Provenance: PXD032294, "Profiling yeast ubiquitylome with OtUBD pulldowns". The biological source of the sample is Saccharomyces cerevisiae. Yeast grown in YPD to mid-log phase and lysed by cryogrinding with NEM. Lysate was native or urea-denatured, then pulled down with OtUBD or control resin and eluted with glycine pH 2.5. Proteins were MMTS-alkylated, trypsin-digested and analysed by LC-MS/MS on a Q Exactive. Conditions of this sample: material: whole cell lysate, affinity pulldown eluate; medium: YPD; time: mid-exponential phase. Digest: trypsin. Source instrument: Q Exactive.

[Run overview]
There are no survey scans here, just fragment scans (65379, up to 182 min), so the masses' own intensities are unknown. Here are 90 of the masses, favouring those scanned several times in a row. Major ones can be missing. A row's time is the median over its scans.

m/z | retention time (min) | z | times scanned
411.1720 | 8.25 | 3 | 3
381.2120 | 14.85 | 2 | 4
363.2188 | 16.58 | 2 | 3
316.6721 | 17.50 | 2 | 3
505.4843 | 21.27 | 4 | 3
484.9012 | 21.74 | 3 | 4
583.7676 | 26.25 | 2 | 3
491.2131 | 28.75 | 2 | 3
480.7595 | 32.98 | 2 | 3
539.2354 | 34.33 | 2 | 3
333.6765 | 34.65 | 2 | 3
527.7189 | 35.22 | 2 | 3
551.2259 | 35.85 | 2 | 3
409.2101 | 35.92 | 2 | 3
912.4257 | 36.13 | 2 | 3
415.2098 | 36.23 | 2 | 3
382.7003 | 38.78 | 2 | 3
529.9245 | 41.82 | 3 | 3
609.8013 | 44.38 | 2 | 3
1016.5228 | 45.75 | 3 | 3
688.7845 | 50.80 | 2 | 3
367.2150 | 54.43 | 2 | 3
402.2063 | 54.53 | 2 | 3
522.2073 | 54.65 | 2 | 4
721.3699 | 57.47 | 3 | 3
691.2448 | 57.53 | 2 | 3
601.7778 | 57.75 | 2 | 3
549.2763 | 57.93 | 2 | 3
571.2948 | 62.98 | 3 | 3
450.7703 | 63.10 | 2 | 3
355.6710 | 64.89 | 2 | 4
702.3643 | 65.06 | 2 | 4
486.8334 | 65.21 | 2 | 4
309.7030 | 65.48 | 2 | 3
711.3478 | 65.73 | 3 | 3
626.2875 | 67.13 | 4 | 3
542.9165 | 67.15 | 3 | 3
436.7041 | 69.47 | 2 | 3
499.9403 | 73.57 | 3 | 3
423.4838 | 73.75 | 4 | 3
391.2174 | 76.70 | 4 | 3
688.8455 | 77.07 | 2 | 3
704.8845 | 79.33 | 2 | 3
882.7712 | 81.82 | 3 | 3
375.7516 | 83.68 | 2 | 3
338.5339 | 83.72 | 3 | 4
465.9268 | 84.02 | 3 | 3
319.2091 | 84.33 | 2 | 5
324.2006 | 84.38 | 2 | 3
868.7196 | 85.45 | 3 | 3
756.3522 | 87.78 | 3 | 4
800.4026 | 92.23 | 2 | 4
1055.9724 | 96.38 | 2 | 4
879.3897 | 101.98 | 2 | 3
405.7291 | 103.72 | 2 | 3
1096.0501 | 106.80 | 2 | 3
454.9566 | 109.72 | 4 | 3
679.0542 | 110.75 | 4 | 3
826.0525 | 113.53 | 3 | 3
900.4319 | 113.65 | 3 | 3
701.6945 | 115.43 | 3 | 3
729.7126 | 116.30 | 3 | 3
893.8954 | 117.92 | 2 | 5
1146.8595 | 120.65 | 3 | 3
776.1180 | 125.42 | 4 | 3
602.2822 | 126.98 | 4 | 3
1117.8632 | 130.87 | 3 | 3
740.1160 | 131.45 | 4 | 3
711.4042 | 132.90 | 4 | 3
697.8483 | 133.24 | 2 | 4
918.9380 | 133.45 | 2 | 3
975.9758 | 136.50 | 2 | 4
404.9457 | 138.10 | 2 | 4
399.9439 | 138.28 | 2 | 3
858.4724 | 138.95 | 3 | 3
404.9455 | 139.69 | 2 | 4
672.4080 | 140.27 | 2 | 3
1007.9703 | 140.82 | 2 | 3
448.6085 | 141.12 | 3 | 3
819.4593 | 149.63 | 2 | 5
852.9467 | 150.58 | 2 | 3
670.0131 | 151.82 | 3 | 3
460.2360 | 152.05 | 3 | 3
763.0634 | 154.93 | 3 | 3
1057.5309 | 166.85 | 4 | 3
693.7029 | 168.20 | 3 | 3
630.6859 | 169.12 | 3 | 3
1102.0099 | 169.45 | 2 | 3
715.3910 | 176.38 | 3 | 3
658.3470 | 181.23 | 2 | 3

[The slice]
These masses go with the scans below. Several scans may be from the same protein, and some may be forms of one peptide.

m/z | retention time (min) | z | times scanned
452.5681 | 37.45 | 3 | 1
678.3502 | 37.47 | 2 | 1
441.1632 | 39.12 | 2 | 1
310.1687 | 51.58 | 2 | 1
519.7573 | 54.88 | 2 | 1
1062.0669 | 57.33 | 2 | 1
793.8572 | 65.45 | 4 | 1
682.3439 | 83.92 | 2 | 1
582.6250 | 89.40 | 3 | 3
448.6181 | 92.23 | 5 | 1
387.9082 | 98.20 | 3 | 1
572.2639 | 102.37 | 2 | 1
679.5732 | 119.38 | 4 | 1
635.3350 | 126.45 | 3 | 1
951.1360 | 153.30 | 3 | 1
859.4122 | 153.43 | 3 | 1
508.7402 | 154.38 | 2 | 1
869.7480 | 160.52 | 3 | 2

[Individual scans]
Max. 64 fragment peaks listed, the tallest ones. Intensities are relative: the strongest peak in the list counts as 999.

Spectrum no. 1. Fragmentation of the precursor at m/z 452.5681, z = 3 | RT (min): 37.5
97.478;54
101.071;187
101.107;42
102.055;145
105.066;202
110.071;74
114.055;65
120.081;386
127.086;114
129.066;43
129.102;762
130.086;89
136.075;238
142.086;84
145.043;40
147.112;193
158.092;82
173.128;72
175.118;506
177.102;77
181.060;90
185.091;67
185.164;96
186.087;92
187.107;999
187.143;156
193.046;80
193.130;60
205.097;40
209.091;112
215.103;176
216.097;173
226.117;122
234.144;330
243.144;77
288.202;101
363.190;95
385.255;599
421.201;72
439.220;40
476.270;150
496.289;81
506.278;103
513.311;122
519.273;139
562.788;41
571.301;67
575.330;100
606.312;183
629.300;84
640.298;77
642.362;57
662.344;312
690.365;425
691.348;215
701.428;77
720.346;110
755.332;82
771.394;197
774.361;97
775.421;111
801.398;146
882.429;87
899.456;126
Putative IDs:
- DVNKQEEQPLR (confident)
Protein: Bud site selection protein 7 (BUD7, Q08754)
Annotation:
97.478;54 [?]
101.071;187 [imm. Q]
101.107;42 [imm. K]
102.055;145 [imm. E]
105.066;202 [?]
110.071;74 [?]
114.055;65 [?]
120.081;386 [?]
127.086;114 [?]
129.066;43 [?]
129.102;762 [?]
130.086;89 [?]
136.075;238 [?]
142.086;84 [?]
145.043;40 [?]
147.112;193 [?]
158.092;82 [y1-NH3]
173.128;72 [?]
175.118;506 [y1]
177.102;77 [?]
181.060;90 [?]
185.091;67 [?]
185.164;96 [?]
186.087;92 [?]
187.107;999 [a2]
187.143;156 [?]
193.046;80 [?]
193.130;60 [y3++]
205.097;40 [?]
209.091;112 [?]
215.103;176 [b2]
216.097;173 [?]
226.117;122 [?]
234.144;330 [?]
243.144;77 [?]
288.202;101 [y2]
363.190;95 [?]
385.255;599 [y3]
421.201;72 [?]
439.220;40 [?]
476.270;150 [?]
496.289;81 [y4-NH3]
506.278;103 [?]
513.311;122 [y4]
519.273;139 [?]
562.788;41 [y9-NH3++]
571.301;67 [y9++]
575.330;100 [?]
606.312;183 [?]
629.300;84 [?]
640.298;77 [?]
642.362;57 [y5]
662.344;312 [?]
690.365;425 [?]
691.348;215 [?]
701.428;77 [?]
720.346;110 [?]
755.332;82 [?]
771.394;197 [y6]
774.361;97 [?]
775.421;111 [?]
801.398;146 [?]
882.429;87 [y7-NH3]
899.456;126 [y7]

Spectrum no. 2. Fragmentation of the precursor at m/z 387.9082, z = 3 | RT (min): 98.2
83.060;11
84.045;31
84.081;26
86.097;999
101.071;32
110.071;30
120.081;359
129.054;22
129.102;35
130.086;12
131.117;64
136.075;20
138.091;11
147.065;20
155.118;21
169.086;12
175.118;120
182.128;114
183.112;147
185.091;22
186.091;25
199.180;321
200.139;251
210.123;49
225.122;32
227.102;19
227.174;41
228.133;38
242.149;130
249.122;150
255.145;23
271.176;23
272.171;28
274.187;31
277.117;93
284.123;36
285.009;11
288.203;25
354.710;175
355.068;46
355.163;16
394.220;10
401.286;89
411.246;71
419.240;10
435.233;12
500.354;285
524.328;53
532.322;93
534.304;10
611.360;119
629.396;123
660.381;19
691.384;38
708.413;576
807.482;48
Putative IDs:
- IIQVPSLHVR (confident)
Protein: Family of serine hydrolases 3 (FSH3, Q99369)
Annotation:
83.060;11 [?]
84.045;31 [imm. Q-NH3]
84.081;26 [?]
86.097;999 [imm. L/I]
101.071;32 [imm. Q]
110.071;30 [imm. H]
120.081;359 [?]
129.054;22 [?]
129.102;35 [?]
130.086;12 [?]
131.117;64 [?]
136.075;20 [?]
138.091;11 [?]
147.065;20 [?]
155.118;21 [?]
169.086;12 [?]
175.118;120 [y1]
182.128;114 [?]
183.112;147 [?]
185.091;22 [internal PS]
186.091;25 [?]
199.180;321 [a2]
200.139;251 [internal QV-CO]
210.123;49 [?]
225.122;32 [?]
227.102;19 [?]
227.174;41 [b2]
228.133;38 [internal QV]
242.149;130 [internal IQ]
249.122;150 [?]
255.145;23 [?]
271.176;23 [?]
272.171;28 [?]
274.187;31 [y2]
277.117;93 [?]
284.123;36 [?]
285.009;11 [?]
288.203;25 [?]
354.710;175 [y6++]
355.068;46 [?]
355.163;16 [?]
394.220;10 [y3-NH3]
401.286;89 [?]
411.246;71 [y3]
419.240;10 [?]
435.233;12 [internal PSLH]
500.354;285 [?]
524.328;53 [y4]
532.322;93 [?]
534.304;10 [internal PSLHV]
611.360;119 [y5]
629.396;123 [?]
660.381;19 [?]
691.384;38 [y6-NH3]
708.413;576 [y6]
807.482;48 [y7]

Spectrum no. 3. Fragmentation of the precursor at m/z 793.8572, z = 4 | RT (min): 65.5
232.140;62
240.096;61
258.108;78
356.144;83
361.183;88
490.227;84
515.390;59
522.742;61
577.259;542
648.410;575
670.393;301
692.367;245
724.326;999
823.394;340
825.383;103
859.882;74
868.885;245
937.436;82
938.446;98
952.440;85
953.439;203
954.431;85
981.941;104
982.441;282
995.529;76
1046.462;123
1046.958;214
Putative IDs:
- TTSSHEEKVPSHEEASPEEQEVFSEEGR isolated at M+1 (fairly confident)
Protein: SMY2 homolog 2 (SYH1, Q02875)
Annotation:
232.140;62 [y2]
240.096;61 [internal EQ-H2O]
258.108;78 [internal EQ]
356.144;83 [internal PEE]
361.183;88 [y3]
490.227;84 [y4]
515.390;59 [?]
522.742;61 [?]
577.259;542 [y5]
648.410;575 [?]
670.393;301 [?]
692.367;245 [?]
724.326;999 [y6]
823.394;340 [y7]
825.383;103 [b15++]
859.882;74 [b16-H2O++]
868.885;245 [b16++]
937.436;82 [?]
938.446;98 [?]
952.440;85 [y8]
953.439;203 [y8 isotope]
954.431;85 [?]
981.941;104 [b18++]
982.441;282 [b9-NH3]
995.529;76 [?]
1046.462;123 [b19++]
1046.958;214 [b19++ isotope]

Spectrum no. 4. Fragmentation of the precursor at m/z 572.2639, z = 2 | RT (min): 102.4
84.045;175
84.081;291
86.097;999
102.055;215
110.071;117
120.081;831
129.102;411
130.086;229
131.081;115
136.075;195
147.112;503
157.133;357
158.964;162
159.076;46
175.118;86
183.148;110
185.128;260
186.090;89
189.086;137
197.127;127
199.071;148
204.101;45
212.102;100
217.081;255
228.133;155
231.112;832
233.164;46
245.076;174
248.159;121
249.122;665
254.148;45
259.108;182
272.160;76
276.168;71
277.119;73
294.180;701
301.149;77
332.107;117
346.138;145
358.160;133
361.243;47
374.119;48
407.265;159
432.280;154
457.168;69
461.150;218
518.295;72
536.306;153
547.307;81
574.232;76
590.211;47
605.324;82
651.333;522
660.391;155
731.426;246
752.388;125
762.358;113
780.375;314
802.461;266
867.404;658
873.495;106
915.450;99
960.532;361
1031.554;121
Putative IDs:
- EFSEDEIFK (confident)
Protein: Uncharacterized peptidase YFR006W (YFR006W, P43590)
Annotation:
84.045;175 [imm. E-H2O]
84.081;291 [imm. K-NH3]
86.097;999 [imm. L/I]
102.055;215 [a1]
110.071;117 [?]
120.081;831 [imm. F]
129.102;411 [y1-H2O]
130.086;229 [y1-NH3]
131.081;115 [?]
136.075;195 [?]
147.112;503 [y1]
157.133;357 [?]
158.964;162 [?]
159.076;46 [?]
175.118;86 [?]
183.148;110 [?]
185.128;260 [?]
186.090;89 [?]
189.086;137 [internal SE-CO]
197.127;127 [?]
199.071;148 [internal SE-H2O]
204.101;45 [?]
212.102;100 [?]
217.081;255 [internal SE]
228.133;155 [?]
231.112;832 [?]
233.164;46 [?]
245.076;174 [internal ED]
248.159;121 [?]
249.122;665 [a2]
254.148;45 [?]
259.108;182 [b2-H2O]
272.160;76 [?]
276.168;71 [y2-H2O]
277.119;73 [b2]
294.180;701 [y2]
301.149;77 [?]
332.107;117 [internal SED]
346.138;145 [b3-H2O]
358.160;133 [internal DEI]
361.243;47 [?]
374.119;48 [internal EDE]
407.265;159 [y3]
432.280;154 [?]
457.168;69 [?]
461.150;218 [internal SEDE]
518.295;72 [y4-H2O]
536.306;153 [y4]
547.307;81 [?]
574.232;76 [?]
590.211;47 [b5-H2O]
605.324;82 [?]
651.333;522 [y5]
660.391;155 [?]
731.426;246 [?]
752.388;125 [?]
762.358;113 [y6-H2O]
780.375;314 [y6]
802.461;266 [?]
867.404;658 [y7]
873.495;106 [?]
915.450;99 [?]
960.532;361 [?]
1031.554;121 [?]

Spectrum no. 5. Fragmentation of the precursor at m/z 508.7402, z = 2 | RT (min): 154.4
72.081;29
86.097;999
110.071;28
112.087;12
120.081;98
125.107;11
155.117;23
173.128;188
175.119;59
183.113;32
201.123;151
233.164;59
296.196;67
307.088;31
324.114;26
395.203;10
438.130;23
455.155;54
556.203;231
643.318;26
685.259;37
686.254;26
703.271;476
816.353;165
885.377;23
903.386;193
Putative IDs:
- LSIFTMC(+45.99)R (confident)
Protein: Cell membrane protein YLR413W (YLR413W, Q06689)
Annotation:
72.081;29 [?]
86.097;999 [imm. L/I]
110.071;28 [?]
112.087;12 [imm. R-NH3]
120.081;98 [imm. F]
125.107;11 [?]
155.117;23 [?]
173.128;188 [a2]
175.119;59 [y1]
183.113;32 [b2-H2O]
201.123;151 [b2]
233.164;59 [?]
296.196;67 [b3-H2O]
307.088;31 [y2-NH3]
324.114;26 [y2]
395.203;10 [?]
438.130;23 [y3-NH3]
455.155;54 [y3]
556.203;231 [y4]
643.318;26 [?]
685.259;37 [y5-H2O]
686.254;26 [?]
703.271;476 [y5]
816.353;165 [y6]
885.377;23 [y7-H2O]
903.386;193 [y7]

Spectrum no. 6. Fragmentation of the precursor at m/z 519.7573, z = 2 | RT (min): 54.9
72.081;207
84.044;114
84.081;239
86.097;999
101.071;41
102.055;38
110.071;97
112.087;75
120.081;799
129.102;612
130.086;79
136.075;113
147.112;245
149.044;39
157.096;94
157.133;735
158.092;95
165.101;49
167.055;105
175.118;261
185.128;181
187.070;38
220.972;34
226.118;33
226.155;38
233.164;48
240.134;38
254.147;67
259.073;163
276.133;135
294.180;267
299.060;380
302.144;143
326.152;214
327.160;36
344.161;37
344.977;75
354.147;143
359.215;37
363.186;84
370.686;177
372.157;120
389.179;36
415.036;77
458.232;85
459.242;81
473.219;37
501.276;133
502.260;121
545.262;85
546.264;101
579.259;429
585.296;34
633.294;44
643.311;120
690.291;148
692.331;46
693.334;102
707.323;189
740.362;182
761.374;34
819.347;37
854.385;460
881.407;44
Putative IDs:
- ALFQSESEK (confident)
Protein: Family of serine hydrolases 3 (FSH3, Q99369)
Annotation:
72.081;207 [?]
84.044;114 [imm. E-H2O]
84.081;239 [imm. K-NH3]
86.097;999 [imm. L/I]
101.071;41 [imm. Q]
102.055;38 [imm. E]
110.071;97 [?]
112.087;75 [?]
120.081;799 [imm. F]
129.102;612 [y1-H2O]
130.086;79 [y1-NH3]
136.075;113 [?]
147.112;245 [y1]
149.044;39 [?]
157.096;94 [?]
157.133;735 [a2]
158.092;95 [?]
165.101;49 [?]
167.055;105 [?]
175.118;261 [?]
185.128;181 [b2]
187.070;38 [?]
220.972;34 [?]
226.118;33 [?]
226.155;38 [?]
233.164;48 [?]
240.134;38 [?]
254.147;67 [?]
259.073;163 [?]
276.133;135 [internal FQ]
294.180;267 [?]
299.060;380 [?]
302.144;143 [?]
326.152;214 [?]
327.160;36 [?]
344.161;37 [?]
344.977;75 [?]
354.147;143 [?]
359.215;37 [?]
363.186;84 [y3]
370.686;177 [?]
372.157;120 [?]
389.179;36 [?]
415.036;77 [?]
458.232;85 [?]
459.242;81 [?]
473.219;37 [?]
501.276;133 [?]
502.260;121 [?]
545.262;85 [?]
546.264;101 [?]
579.259;429 [y5]
585.296;34 [?]
633.294;44 [?]
643.311;120 [?]
690.291;148 [y6-NH3]
692.331;46 [?]
693.334;102 [?]
707.323;189 [y6]
740.362;182 [?]
761.374;34 [?]
819.347;37 [?]
854.385;460 [y7]
881.407;44 [?]

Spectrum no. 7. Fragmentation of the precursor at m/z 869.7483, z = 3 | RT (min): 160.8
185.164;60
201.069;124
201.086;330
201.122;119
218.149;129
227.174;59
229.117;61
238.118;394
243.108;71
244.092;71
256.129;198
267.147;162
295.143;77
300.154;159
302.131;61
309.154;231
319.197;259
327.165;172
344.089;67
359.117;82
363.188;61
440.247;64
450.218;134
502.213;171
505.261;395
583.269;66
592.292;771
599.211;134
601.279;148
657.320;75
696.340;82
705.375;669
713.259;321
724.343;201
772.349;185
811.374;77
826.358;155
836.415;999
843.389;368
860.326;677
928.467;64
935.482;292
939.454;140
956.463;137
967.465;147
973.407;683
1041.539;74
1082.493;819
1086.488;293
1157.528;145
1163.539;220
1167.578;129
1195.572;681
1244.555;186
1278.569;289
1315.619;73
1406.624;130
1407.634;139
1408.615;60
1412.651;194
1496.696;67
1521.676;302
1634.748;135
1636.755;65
Putative IDs:
- YFYHLSGVDIPASAILFNC(+45.99)STDK (confident)
Protein: Uncharacterized peptidase YFR006W (YFR006W, P43590)
Annotation:
185.164;60 [?]
201.069;124 [?]
201.086;330 [?]
201.122;119 [?]
218.149;129 [?]
227.174;59 [?]
229.117;61 [?]
238.118;394 [internal PAS-H2O]
243.108;71 [?]
244.092;71 [?]
256.129;198 [internal PAS]
267.147;162 [?]
295.143;77 [?]
300.154;159 [?]
302.131;61 [?]
309.154;231 [?]
319.197;259 [?]
327.165;172 [internal PASA]
344.089;67 [?]
359.117;82 [?]
363.188;61 [y3]
440.247;64 [internal PASAI]
450.218;134 [y4]
502.213;171 [?]
505.261;395 [?]
583.269;66 [?]
592.292;771 [?]
599.211;134 [y5]
601.279;148 [?]
657.320;75 [?]
696.340;82 [?]
705.375;669 [?]
713.259;321 [y6]
724.343;201 [b5]
772.349;185 [?]
811.374;77 [b6]
826.358;155 [?]
836.415;999 [?]
843.389;368 [?]
860.326;677 [y7]
928.467;64 [?]
935.482;292 [?]
939.454;140 [?]
956.463;137 [?]
967.465;147 [b8]
973.407;683 [y8]
1041.539;74 [?]
1082.493;819 [b9]
1086.488;293 [y9]
1157.528;145 [y10]
1163.539;220 [?]
1167.578;129 [a10]
1195.572;681 [b10]
1244.555;186 [y11]
1278.569;289 [?]
1315.619;73 [?]
1406.624;130 [?]
1407.634;139 [?]
1408.615;60 [?]
1412.651;194 [y13]
1496.696;67 [?]
1521.676;302 [?]
1634.748;135 [?]
1636.755;65 [?]

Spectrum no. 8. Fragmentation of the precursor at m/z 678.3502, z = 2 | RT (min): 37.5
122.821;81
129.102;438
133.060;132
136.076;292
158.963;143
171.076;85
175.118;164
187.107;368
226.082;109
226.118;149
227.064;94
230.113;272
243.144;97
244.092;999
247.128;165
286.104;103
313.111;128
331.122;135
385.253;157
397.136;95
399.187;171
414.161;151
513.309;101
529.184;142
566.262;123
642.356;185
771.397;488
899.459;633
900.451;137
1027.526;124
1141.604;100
Same neutral mass as scan 1, in a different charge state and at about the same time. Recurring here: that scan's y1, y3, y4, y5, y6 and y7.
Putative IDs:
- DVNKQEEQPLR (confident)
Protein: Bud site selection protein 7 (BUD7, Q08754)
Annotation:
122.821;81 [?]
129.102;438 [?]
133.060;132 [?]
136.076;292 [?]
158.963;143 [?]
171.076;85 [?]
175.118;164 [y1]
187.107;368 [a2]
226.082;109 [?]
226.118;149 [?]
227.064;94 [?]
230.113;272 [?]
243.144;97 [?]
244.092;999 [?]
247.128;165 [?]
286.104;103 [?]
313.111;128 [?]
331.122;135 [?]
385.253;157 [y3]
397.136;95 [?]
399.187;171 [?]
414.161;151 [?]
513.309;101 [y4]
529.184;142 [?]
566.262;123 [?]
642.356;185 [y5]
771.397;488 [y6]
899.459;633 [y7]
900.451;137 [?]
1027.526;124 [?]
1141.604;100 [y9]

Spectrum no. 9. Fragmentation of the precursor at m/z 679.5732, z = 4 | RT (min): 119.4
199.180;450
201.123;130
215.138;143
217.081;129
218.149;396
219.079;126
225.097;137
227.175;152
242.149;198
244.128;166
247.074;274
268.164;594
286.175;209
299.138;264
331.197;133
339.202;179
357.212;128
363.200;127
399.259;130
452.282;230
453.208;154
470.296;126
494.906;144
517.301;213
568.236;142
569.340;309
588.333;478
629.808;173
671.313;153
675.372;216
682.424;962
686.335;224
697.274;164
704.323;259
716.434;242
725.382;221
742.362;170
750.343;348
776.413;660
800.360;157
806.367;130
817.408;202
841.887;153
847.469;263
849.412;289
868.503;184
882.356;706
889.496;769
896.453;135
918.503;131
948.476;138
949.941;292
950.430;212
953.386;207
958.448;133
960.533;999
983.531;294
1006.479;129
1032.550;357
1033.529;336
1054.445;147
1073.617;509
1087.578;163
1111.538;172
Putative IDs:
- MDTDKLISEAESHFSQGNHAEAVAK (confident)
Protein: [PIN+] prion protein RNQ1 (RNQ1, P25367)
Annotation:
199.180;450 [?]
201.123;130 [y2-NH3]
215.138;143 [?]
217.081;129 [?]
218.149;396 [y2]
219.079;126 [a2]
225.097;137 [?]
227.175;152 [?]
242.149;198 [internal AVA]
244.128;166 [?]
247.074;274 [b2]
268.164;594 [?]
286.175;209 [?]
299.138;264 [?]
331.197;133 [?]
339.202;179 [?]
357.212;128 [internal DKL]
363.200;127 [y7++]
399.259;130 [?]
452.282;230 [?]
453.208;154 [?]
470.296;126 [internal DKLI]
494.906;144 [y14+++]
517.301;213 [y5]
568.236;142 [?]
569.340;309 [?]
588.333;478 [y6]
629.808;173 [y12++]
671.313;153 [y19+++]
675.372;216 [?]
682.424;962 [?]
686.335;224 [?]
697.274;164 [?]
704.323;259 [b6]
716.434;242 [?]
725.382;221 [y7]
742.362;170 [?]
750.343;348 [?]
776.413;660 [?]
800.360;157 [b22+++]
806.367;130 [y15++]
817.408;202 [b7]
841.887;153 [y16++]
847.469;263 [?]
849.412;289 [?]
868.503;184 [?]
882.356;706 [?]
889.496;769 [?]
896.453;135 [y9]
918.503;131 [?]
948.476;138 [?]
949.941;292 [y18++]
950.430;212 [?]
953.386;207 [?]
958.448;133 [?]
960.533;999 [?]
983.531;294 [?]
1006.479;129 [y19++]
1032.550;357 [?]
1033.529;336 [?]
1054.445;147 [?]
1073.617;509 [?]
1087.578;163 [?]
1111.538;172 [y11]

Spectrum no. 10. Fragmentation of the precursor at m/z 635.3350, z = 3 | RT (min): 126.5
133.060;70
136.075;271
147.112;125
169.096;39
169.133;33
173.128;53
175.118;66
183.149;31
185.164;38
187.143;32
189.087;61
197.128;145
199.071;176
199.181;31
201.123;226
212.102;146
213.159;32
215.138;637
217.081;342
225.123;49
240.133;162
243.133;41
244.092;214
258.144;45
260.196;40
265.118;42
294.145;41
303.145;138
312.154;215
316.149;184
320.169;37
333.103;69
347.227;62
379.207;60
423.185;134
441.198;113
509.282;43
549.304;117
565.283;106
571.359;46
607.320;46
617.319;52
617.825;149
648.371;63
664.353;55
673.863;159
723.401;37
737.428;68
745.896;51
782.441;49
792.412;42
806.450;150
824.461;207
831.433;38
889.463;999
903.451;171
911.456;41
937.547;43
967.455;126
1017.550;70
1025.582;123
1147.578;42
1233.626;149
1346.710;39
Putative IDs:
- EISEVISEKPQVWFGR (confident)
Protein: Bud site selection protein 7 (BUD7, Q08754)
Annotation:
133.060;70 [?]
136.075;271 [?]
147.112;125 [?]
169.096;39 [?]
169.133;33 [?]
173.128;53 [?]
175.118;66 [y1]
183.149;31 [?]
185.164;38 [?]
187.143;32 [?]
189.087;61 [?]
197.128;145 [?]
199.071;176 [?]
199.181;31 [?]
201.123;226 [?]
212.102;146 [?]
213.159;32 [?]
215.138;637 [a2]
217.081;342 [?]
225.123;49 [b2-H2O]
240.133;162 [?]
243.133;41 [b2]
244.092;214 [?]
258.144;45 [?]
260.196;40 [?]
265.118;42 [?]
294.145;41 [?]
303.145;138 [?]
312.154;215 [b3-H2O]
316.149;184 [internal SEV]
320.169;37 [?]
333.103;69 [?]
347.227;62 [?]
379.207;60 [y3]
423.185;134 [?]
441.198;113 [b4-H2O]
509.282;43 [y8++]
549.304;117 [?]
565.283;106 [y4]
571.359;46 [?]
607.320;46 [?]
617.319;52 [y10++]
617.825;149 [?]
648.371;63 [?]
664.353;55 [y5]
673.863;159 [y11++]
723.401;37 [y12++]
737.428;68 [?]
745.896;51 [?]
782.441;49 [?]
792.412;42 [y6]
806.450;150 [?]
824.461;207 [?]
831.433;38 [y14++]
889.463;999 [y7]
903.451;171 [?]
911.456;41 [?]
937.547;43 [?]
967.455;126 [?]
1017.550;70 [y8]
1025.582;123 [?]
1147.578;42 [?]
1233.626;149 [y10]
1346.710;39 [y11]

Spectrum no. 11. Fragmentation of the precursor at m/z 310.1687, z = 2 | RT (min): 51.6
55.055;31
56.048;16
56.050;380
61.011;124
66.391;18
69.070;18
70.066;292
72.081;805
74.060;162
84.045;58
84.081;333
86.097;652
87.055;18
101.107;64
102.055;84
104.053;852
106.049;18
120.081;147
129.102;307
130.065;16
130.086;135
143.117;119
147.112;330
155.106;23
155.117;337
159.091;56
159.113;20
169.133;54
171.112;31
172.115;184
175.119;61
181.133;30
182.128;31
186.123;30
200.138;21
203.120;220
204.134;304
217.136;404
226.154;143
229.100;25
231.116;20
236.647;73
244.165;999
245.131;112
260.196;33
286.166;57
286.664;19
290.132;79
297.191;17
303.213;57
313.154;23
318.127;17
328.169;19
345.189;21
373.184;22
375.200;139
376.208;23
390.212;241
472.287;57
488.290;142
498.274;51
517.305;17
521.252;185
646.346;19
Putative IDs: unknown

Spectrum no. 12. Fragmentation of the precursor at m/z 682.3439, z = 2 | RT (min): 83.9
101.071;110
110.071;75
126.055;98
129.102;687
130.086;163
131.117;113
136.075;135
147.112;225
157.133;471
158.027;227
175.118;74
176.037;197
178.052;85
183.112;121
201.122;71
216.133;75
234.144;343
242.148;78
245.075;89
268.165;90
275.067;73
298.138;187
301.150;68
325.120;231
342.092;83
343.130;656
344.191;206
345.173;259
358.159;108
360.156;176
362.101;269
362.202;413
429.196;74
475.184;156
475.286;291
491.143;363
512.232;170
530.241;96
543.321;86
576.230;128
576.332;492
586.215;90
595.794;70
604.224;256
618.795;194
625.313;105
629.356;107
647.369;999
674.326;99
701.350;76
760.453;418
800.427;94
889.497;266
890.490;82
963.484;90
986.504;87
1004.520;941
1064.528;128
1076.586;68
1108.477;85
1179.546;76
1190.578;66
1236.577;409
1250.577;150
Putative IDs: unassigned

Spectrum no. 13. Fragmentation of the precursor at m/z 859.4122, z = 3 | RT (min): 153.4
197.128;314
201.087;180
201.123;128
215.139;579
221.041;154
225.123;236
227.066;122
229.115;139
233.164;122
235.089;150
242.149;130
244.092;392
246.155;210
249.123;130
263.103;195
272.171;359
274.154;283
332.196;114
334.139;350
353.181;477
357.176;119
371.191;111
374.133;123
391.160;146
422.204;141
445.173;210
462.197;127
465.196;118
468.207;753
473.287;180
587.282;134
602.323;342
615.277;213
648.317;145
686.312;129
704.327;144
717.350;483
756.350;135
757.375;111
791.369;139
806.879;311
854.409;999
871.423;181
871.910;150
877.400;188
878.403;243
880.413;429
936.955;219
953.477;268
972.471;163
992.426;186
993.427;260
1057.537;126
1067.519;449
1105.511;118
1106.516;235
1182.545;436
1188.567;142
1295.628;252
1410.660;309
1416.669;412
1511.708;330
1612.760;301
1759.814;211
Putative IDs:
- ELQDFAIFTTDLDNVHDENIAR (confident)
Protein: Uncharacterized peptidase YFR006W (YFR006W, P43590)
Annotation:
197.128;314 [?]
201.087;180 [?]
201.123;128 [internal DL-CO]
215.139;579 [a2]
221.041;154 [?]
225.123;236 [b2-H2O]
227.066;122 [?]
229.115;139 [internal DL]
233.164;122 [?]
235.089;150 [?]
242.149;130 [internal LQ]
244.092;392 [internal QD]
246.155;210 [y2]
249.123;130 [internal FT]
263.103;195 [internal DF]
272.171;359 [?]
274.154;283 [?]
332.196;114 [internal FAI]
334.139;350 [internal DFA]
353.181;477 [b3-H2O]
357.176;119 [internal LQD]
371.191;111 [b3]
374.133;123 [?]
391.160;146 [internal QDF]
422.204;141 [?]
445.173;210 [?]
462.197;127 [internal QDFA]
465.196;118 [internal FTTD]
468.207;753 [b4-H2O]
473.287;180 [?]
587.282;134 [?]
602.323;342 [y5]
615.277;213 [b5-H2O]
648.317;145 [y11++]
686.312;129 [b6-H2O]
704.327;144 [b6]
717.350;483 [y6]
756.350;135 [y13++]
757.375;111 [?]
791.369;139 [?]
806.879;311 [y14++]
854.409;999 [y7]
871.423;181 [?]
871.910;150 [?]
877.400;188 [?]
878.403;243 [?]
880.413;429 [y15++]
936.955;219 [y16++]
953.477;268 [y8]
972.471;163 [y17++]
992.426;186 [?]
993.427;260 [?]
1057.537;126 [?]
1067.519;449 [y9]
1105.511;118 [?]
1106.516;235 [?]
1182.545;436 [y10]
1188.567;142 [?]
1295.628;252 [y11]
1410.660;309 [y12]
1416.669;412 [?]
1511.708;330 [y13]
1612.760;301 [y14]
1759.814;211 [y15]

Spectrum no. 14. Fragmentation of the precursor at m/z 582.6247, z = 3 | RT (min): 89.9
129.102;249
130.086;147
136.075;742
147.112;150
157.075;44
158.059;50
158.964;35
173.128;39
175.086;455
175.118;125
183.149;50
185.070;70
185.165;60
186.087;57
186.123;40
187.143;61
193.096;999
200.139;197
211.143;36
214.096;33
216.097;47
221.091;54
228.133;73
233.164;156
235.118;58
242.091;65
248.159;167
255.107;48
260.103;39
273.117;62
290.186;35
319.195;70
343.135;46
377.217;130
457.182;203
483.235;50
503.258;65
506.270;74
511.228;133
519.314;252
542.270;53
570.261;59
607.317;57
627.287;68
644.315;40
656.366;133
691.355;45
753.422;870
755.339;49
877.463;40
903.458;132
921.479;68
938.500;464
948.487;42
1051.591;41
Putative IDs: no reliable match

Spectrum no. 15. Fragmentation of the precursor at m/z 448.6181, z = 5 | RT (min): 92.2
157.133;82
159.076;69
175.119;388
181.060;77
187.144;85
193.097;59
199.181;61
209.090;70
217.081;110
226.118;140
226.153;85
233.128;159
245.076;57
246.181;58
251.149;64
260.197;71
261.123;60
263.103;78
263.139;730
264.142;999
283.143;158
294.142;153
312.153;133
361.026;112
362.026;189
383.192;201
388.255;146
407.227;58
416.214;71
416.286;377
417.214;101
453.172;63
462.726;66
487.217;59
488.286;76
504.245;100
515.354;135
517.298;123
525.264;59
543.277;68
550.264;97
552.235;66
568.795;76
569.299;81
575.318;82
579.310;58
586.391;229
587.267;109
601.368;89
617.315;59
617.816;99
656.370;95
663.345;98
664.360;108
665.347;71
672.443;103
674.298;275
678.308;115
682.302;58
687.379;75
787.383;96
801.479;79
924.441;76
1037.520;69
Putative IDs:
- DKPYFDAEHVIHISHGW(+31.99)R (tentative)
Protein: Glycerol-1-phosphate phosphohydrolase 1 (GPP1, P41277), if the peptide is right
Annotation:
157.133;82 [?]
159.076;69 [?]
175.119;388 [y1]
181.060;77 [?]
187.144;85 [?]
193.097;59 [?]
199.181;61 [?]
209.090;70 [?]
217.081;110 [?]
226.118;140 [b2-H2O]
226.153;85 [?]
233.128;159 [?]
245.076;57 [?]
246.181;58 [?]
251.149;64 [?]
260.197;71 [?]
261.123;60 [?]
263.103;78 [?]
263.139;730 [?]
264.142;999 [?]
283.143;158 [?]
294.142;153 [y4++]
312.153;133 [?]
361.026;112 [?]
362.026;189 [?]
383.192;201 [?]
388.255;146 [?]
407.227;58 [?]
416.214;71 [?]
416.286;377 [?]
417.214;101 [?]
453.172;63 [internal DAEH]
462.726;66 [y7++]
487.217;59 [b4-NH3]
488.286;76 [?]
504.245;100 [b4]
515.354;135 [?]
517.298;123 [?]
525.264;59 [?]
543.277;68 [?]
550.264;97 [?]
552.235;66 [b9++]
568.795;76 [y9++]
569.299;81 [y9++ isotope]
575.318;82 [?]
579.310;58 [?]
586.391;229 [?]
587.267;109 [y4]
601.368;89 [?]
617.315;59 [?]
617.816;99 [?]
656.370;95 [?]
663.345;98 [?]
664.360;108 [?]
665.347;71 [?]
672.443;103 [?]
674.298;275 [y5]
678.308;115 [?]
682.302;58 [?]
687.379;75 [?]
787.383;96 [y6]
801.479;79 [?]
924.441;76 [y7]
1037.520;69 [y8]

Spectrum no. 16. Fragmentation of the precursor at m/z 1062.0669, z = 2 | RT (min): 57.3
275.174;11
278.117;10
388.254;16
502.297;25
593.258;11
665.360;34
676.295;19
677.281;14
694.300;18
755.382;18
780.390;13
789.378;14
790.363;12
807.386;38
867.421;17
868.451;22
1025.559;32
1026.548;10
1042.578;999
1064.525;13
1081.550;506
Putative IDs: unassigned

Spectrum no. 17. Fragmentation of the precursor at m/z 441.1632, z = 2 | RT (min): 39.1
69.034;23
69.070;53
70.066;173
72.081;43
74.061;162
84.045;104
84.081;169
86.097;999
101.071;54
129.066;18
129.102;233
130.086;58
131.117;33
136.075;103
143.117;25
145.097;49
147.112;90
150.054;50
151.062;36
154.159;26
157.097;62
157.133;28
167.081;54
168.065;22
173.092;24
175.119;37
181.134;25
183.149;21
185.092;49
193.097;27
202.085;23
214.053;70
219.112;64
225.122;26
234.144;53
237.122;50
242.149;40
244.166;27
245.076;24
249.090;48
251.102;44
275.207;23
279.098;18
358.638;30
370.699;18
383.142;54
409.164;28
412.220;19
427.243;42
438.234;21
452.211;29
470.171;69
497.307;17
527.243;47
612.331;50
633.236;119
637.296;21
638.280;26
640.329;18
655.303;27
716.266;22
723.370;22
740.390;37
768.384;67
Putative IDs:
- TM(+15.99)YSC(+45.99)SK (confident)
Protein: Cell membrane protein YLR413W (YLR413W, Q06689)
Annotation:
69.034;23 [?]
69.070;53 [?]
70.066;173 [?]
72.081;43 [?]
74.061;162 [a1]
84.045;104 [?]
84.081;169 [imm. K-NH3]
86.097;999 [?]
101.071;54 [?]
129.066;18 [?]
129.102;233 [y1-H2O]
130.086;58 [y1-NH3]
131.117;33 [?]
136.075;103 [imm. Y]
143.117;25 [?]
145.097;49 [?]
147.112;90 [y1]
150.054;50 [?]
151.062;36 [?]
154.159;26 [?]
157.097;62 [?]
157.133;28 [?]
167.081;54 [?]
168.065;22 [?]
173.092;24 [?]
175.119;37 [?]
181.134;25 [?]
183.149;21 [?]
185.092;49 [b2-CH4SO]
193.097;27 [?]
202.085;23 [?]
214.053;70 [?]
219.112;64 [?]
225.122;26 [?]
234.144;53 [y2]
237.122;50 [?]
242.149;40 [?]
244.166;27 [?]
245.076;24 [?]
249.090;48 [b2]
251.102;44 [?]
275.207;23 [?]
279.098;18 [?]
358.638;30 [?]
370.699;18 [?]
383.142;54 [y3]
409.164;28 [parent-CH4SO++]
412.220;19 [?]
427.243;42 [?]
438.234;21 [?]
452.211;29 [?]
470.171;69 [y4]
497.307;17 [?]
527.243;47 [?]
612.331;50 [?]
633.236;119 [y5]
637.296;21 [?]
638.280;26 [?]
640.329;18 [?]
655.303;27 [?]
716.266;22 [?]
723.370;22 [?]
740.390;37 [?]
768.384;67 [?]

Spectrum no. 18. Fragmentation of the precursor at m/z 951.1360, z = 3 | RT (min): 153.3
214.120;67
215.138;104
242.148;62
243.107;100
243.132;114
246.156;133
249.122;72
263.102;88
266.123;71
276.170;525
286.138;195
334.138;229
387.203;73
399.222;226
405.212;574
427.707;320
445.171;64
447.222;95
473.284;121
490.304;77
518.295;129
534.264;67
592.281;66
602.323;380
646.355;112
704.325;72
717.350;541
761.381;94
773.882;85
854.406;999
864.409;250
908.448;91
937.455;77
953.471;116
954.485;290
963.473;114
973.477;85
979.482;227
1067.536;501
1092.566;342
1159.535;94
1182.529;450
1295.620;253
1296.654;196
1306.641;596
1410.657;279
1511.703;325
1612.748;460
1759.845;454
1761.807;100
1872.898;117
Compared with scan 13, this peptide measures about 275.17 Da heavier. The peaks in common include that scan's y5, y6, y7, y8, y11, y12, y13 and y14. Shifted by that mass: that scan's b3 to 646.355 (b5 here), b6 to 979.482 (b8 here).
Putative IDs:
- FKELQDFAIFTTDLDNVHDENIAR (confident)
Protein: Uncharacterized peptidase YFR006W (YFR006W, P43590)
Annotation:
214.120;67 [internal NV]
215.138;104 [internal EL-CO]
242.148;62 [internal LQ]
243.107;100 [?]
243.132;114 [internal EL]
246.156;133 [y2]
249.122;72 [internal FT]
263.102;88 [internal DF]
266.123;71 [?]
276.170;525 [b2]
286.138;195 [?]
334.138;229 [internal DFA]
387.203;73 [b3-H2O]
399.222;226 [?]
405.212;574 [b3]
427.707;320 [y7++]
445.171;64 [?]
447.222;95 [internal DFAI]
473.284;121 [y4]
490.304;77 [a4]
518.295;129 [b4]
534.264;67 [y9++]
592.281;66 [?]
602.323;380 [y5]
646.355;112 [b5]
704.325;72 [?]
717.350;541 [y6]
761.381;94 [b6]
773.882;85 [?]
854.406;999 [y7]
864.409;250 [?]
908.448;91 [b7]
937.455;77 [?]
953.471;116 [y8]
954.485;290 [?]
963.473;114 [y17-H2O++]
973.477;85 [?]
979.482;227 [b8]
1067.536;501 [?]
1092.566;342 [b9]
1159.535;94 [?]
1182.529;450 [?]
1295.620;253 [y11]
1296.654;196 [?]
1306.641;596 [?]
1410.657;279 [y12]
1511.703;325 [y13]
1612.748;460 [y14]
1759.845;454 [?]
1761.807;100 [?]
1872.898;117 [y16]

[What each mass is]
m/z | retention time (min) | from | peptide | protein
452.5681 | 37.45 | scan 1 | DVNKQEEQPLR | BUD7
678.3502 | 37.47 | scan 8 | DVNKQEEQPLR | BUD7
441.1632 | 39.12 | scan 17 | TM(+15.99)YSC(+45.99)SK | YLR413W
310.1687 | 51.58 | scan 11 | no label | -
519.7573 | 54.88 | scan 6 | ALFQSESEK | FSH3
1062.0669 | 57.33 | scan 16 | no label | -
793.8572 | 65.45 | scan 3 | TTSSHEEKVPSHEEASPEEQEVFSEEGR isolated at M+1 | SYH1
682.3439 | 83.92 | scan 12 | no label | -
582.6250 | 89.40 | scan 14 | no label | -
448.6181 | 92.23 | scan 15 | DKPYFDAEHVIHISHGW(+31.99)R (only a guess) | GPP1, if the peptide is right
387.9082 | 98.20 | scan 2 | IIQVPSLHVR | FSH3
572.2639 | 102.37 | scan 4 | EFSEDEIFK | YFR006W
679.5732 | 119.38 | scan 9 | MDTDKLISEAESHFSQGNHAEAVAK | RNQ1
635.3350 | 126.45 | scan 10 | EISEVISEKPQVWFGR | BUD7
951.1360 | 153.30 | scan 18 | FKELQDFAIFTTDLDNVHDENIAR | YFR006W
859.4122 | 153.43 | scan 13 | ELQDFAIFTTDLDNVHDENIAR | YFR006W
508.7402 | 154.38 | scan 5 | LSIFTMC(+45.99)R | YLR413W
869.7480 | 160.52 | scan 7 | YFYHLSGVDIPASAILFNC(+45.99)STDK | YFR006W

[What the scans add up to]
- Scans 1, 8 and 10: 2 peptides of Bud site selection protein 7 (BUD7, Q08754). These scans cover residues 149-164 and 542-552 of its 746 residues.
- Scans 2 and 6: 2 peptides of Family of serine hydrolases 3 (FSH3, Q99369). These scans cover residues 51-59 and 167-176 of its 266 residues.
- Scans 4, 7, 13 and 18: 4 peptides of Uncharacterized peptidase YFR006W (YFR006W, P43590). These scans cover residues 123-145, 189-212 and 390-398 of its 535 residues.
- Scans 5 and 17: 2 peptides of Cell membrane protein YLR413W (YLR413W, Q06689). These scans cover residues 457-464 and 470-476 of its 675 residues.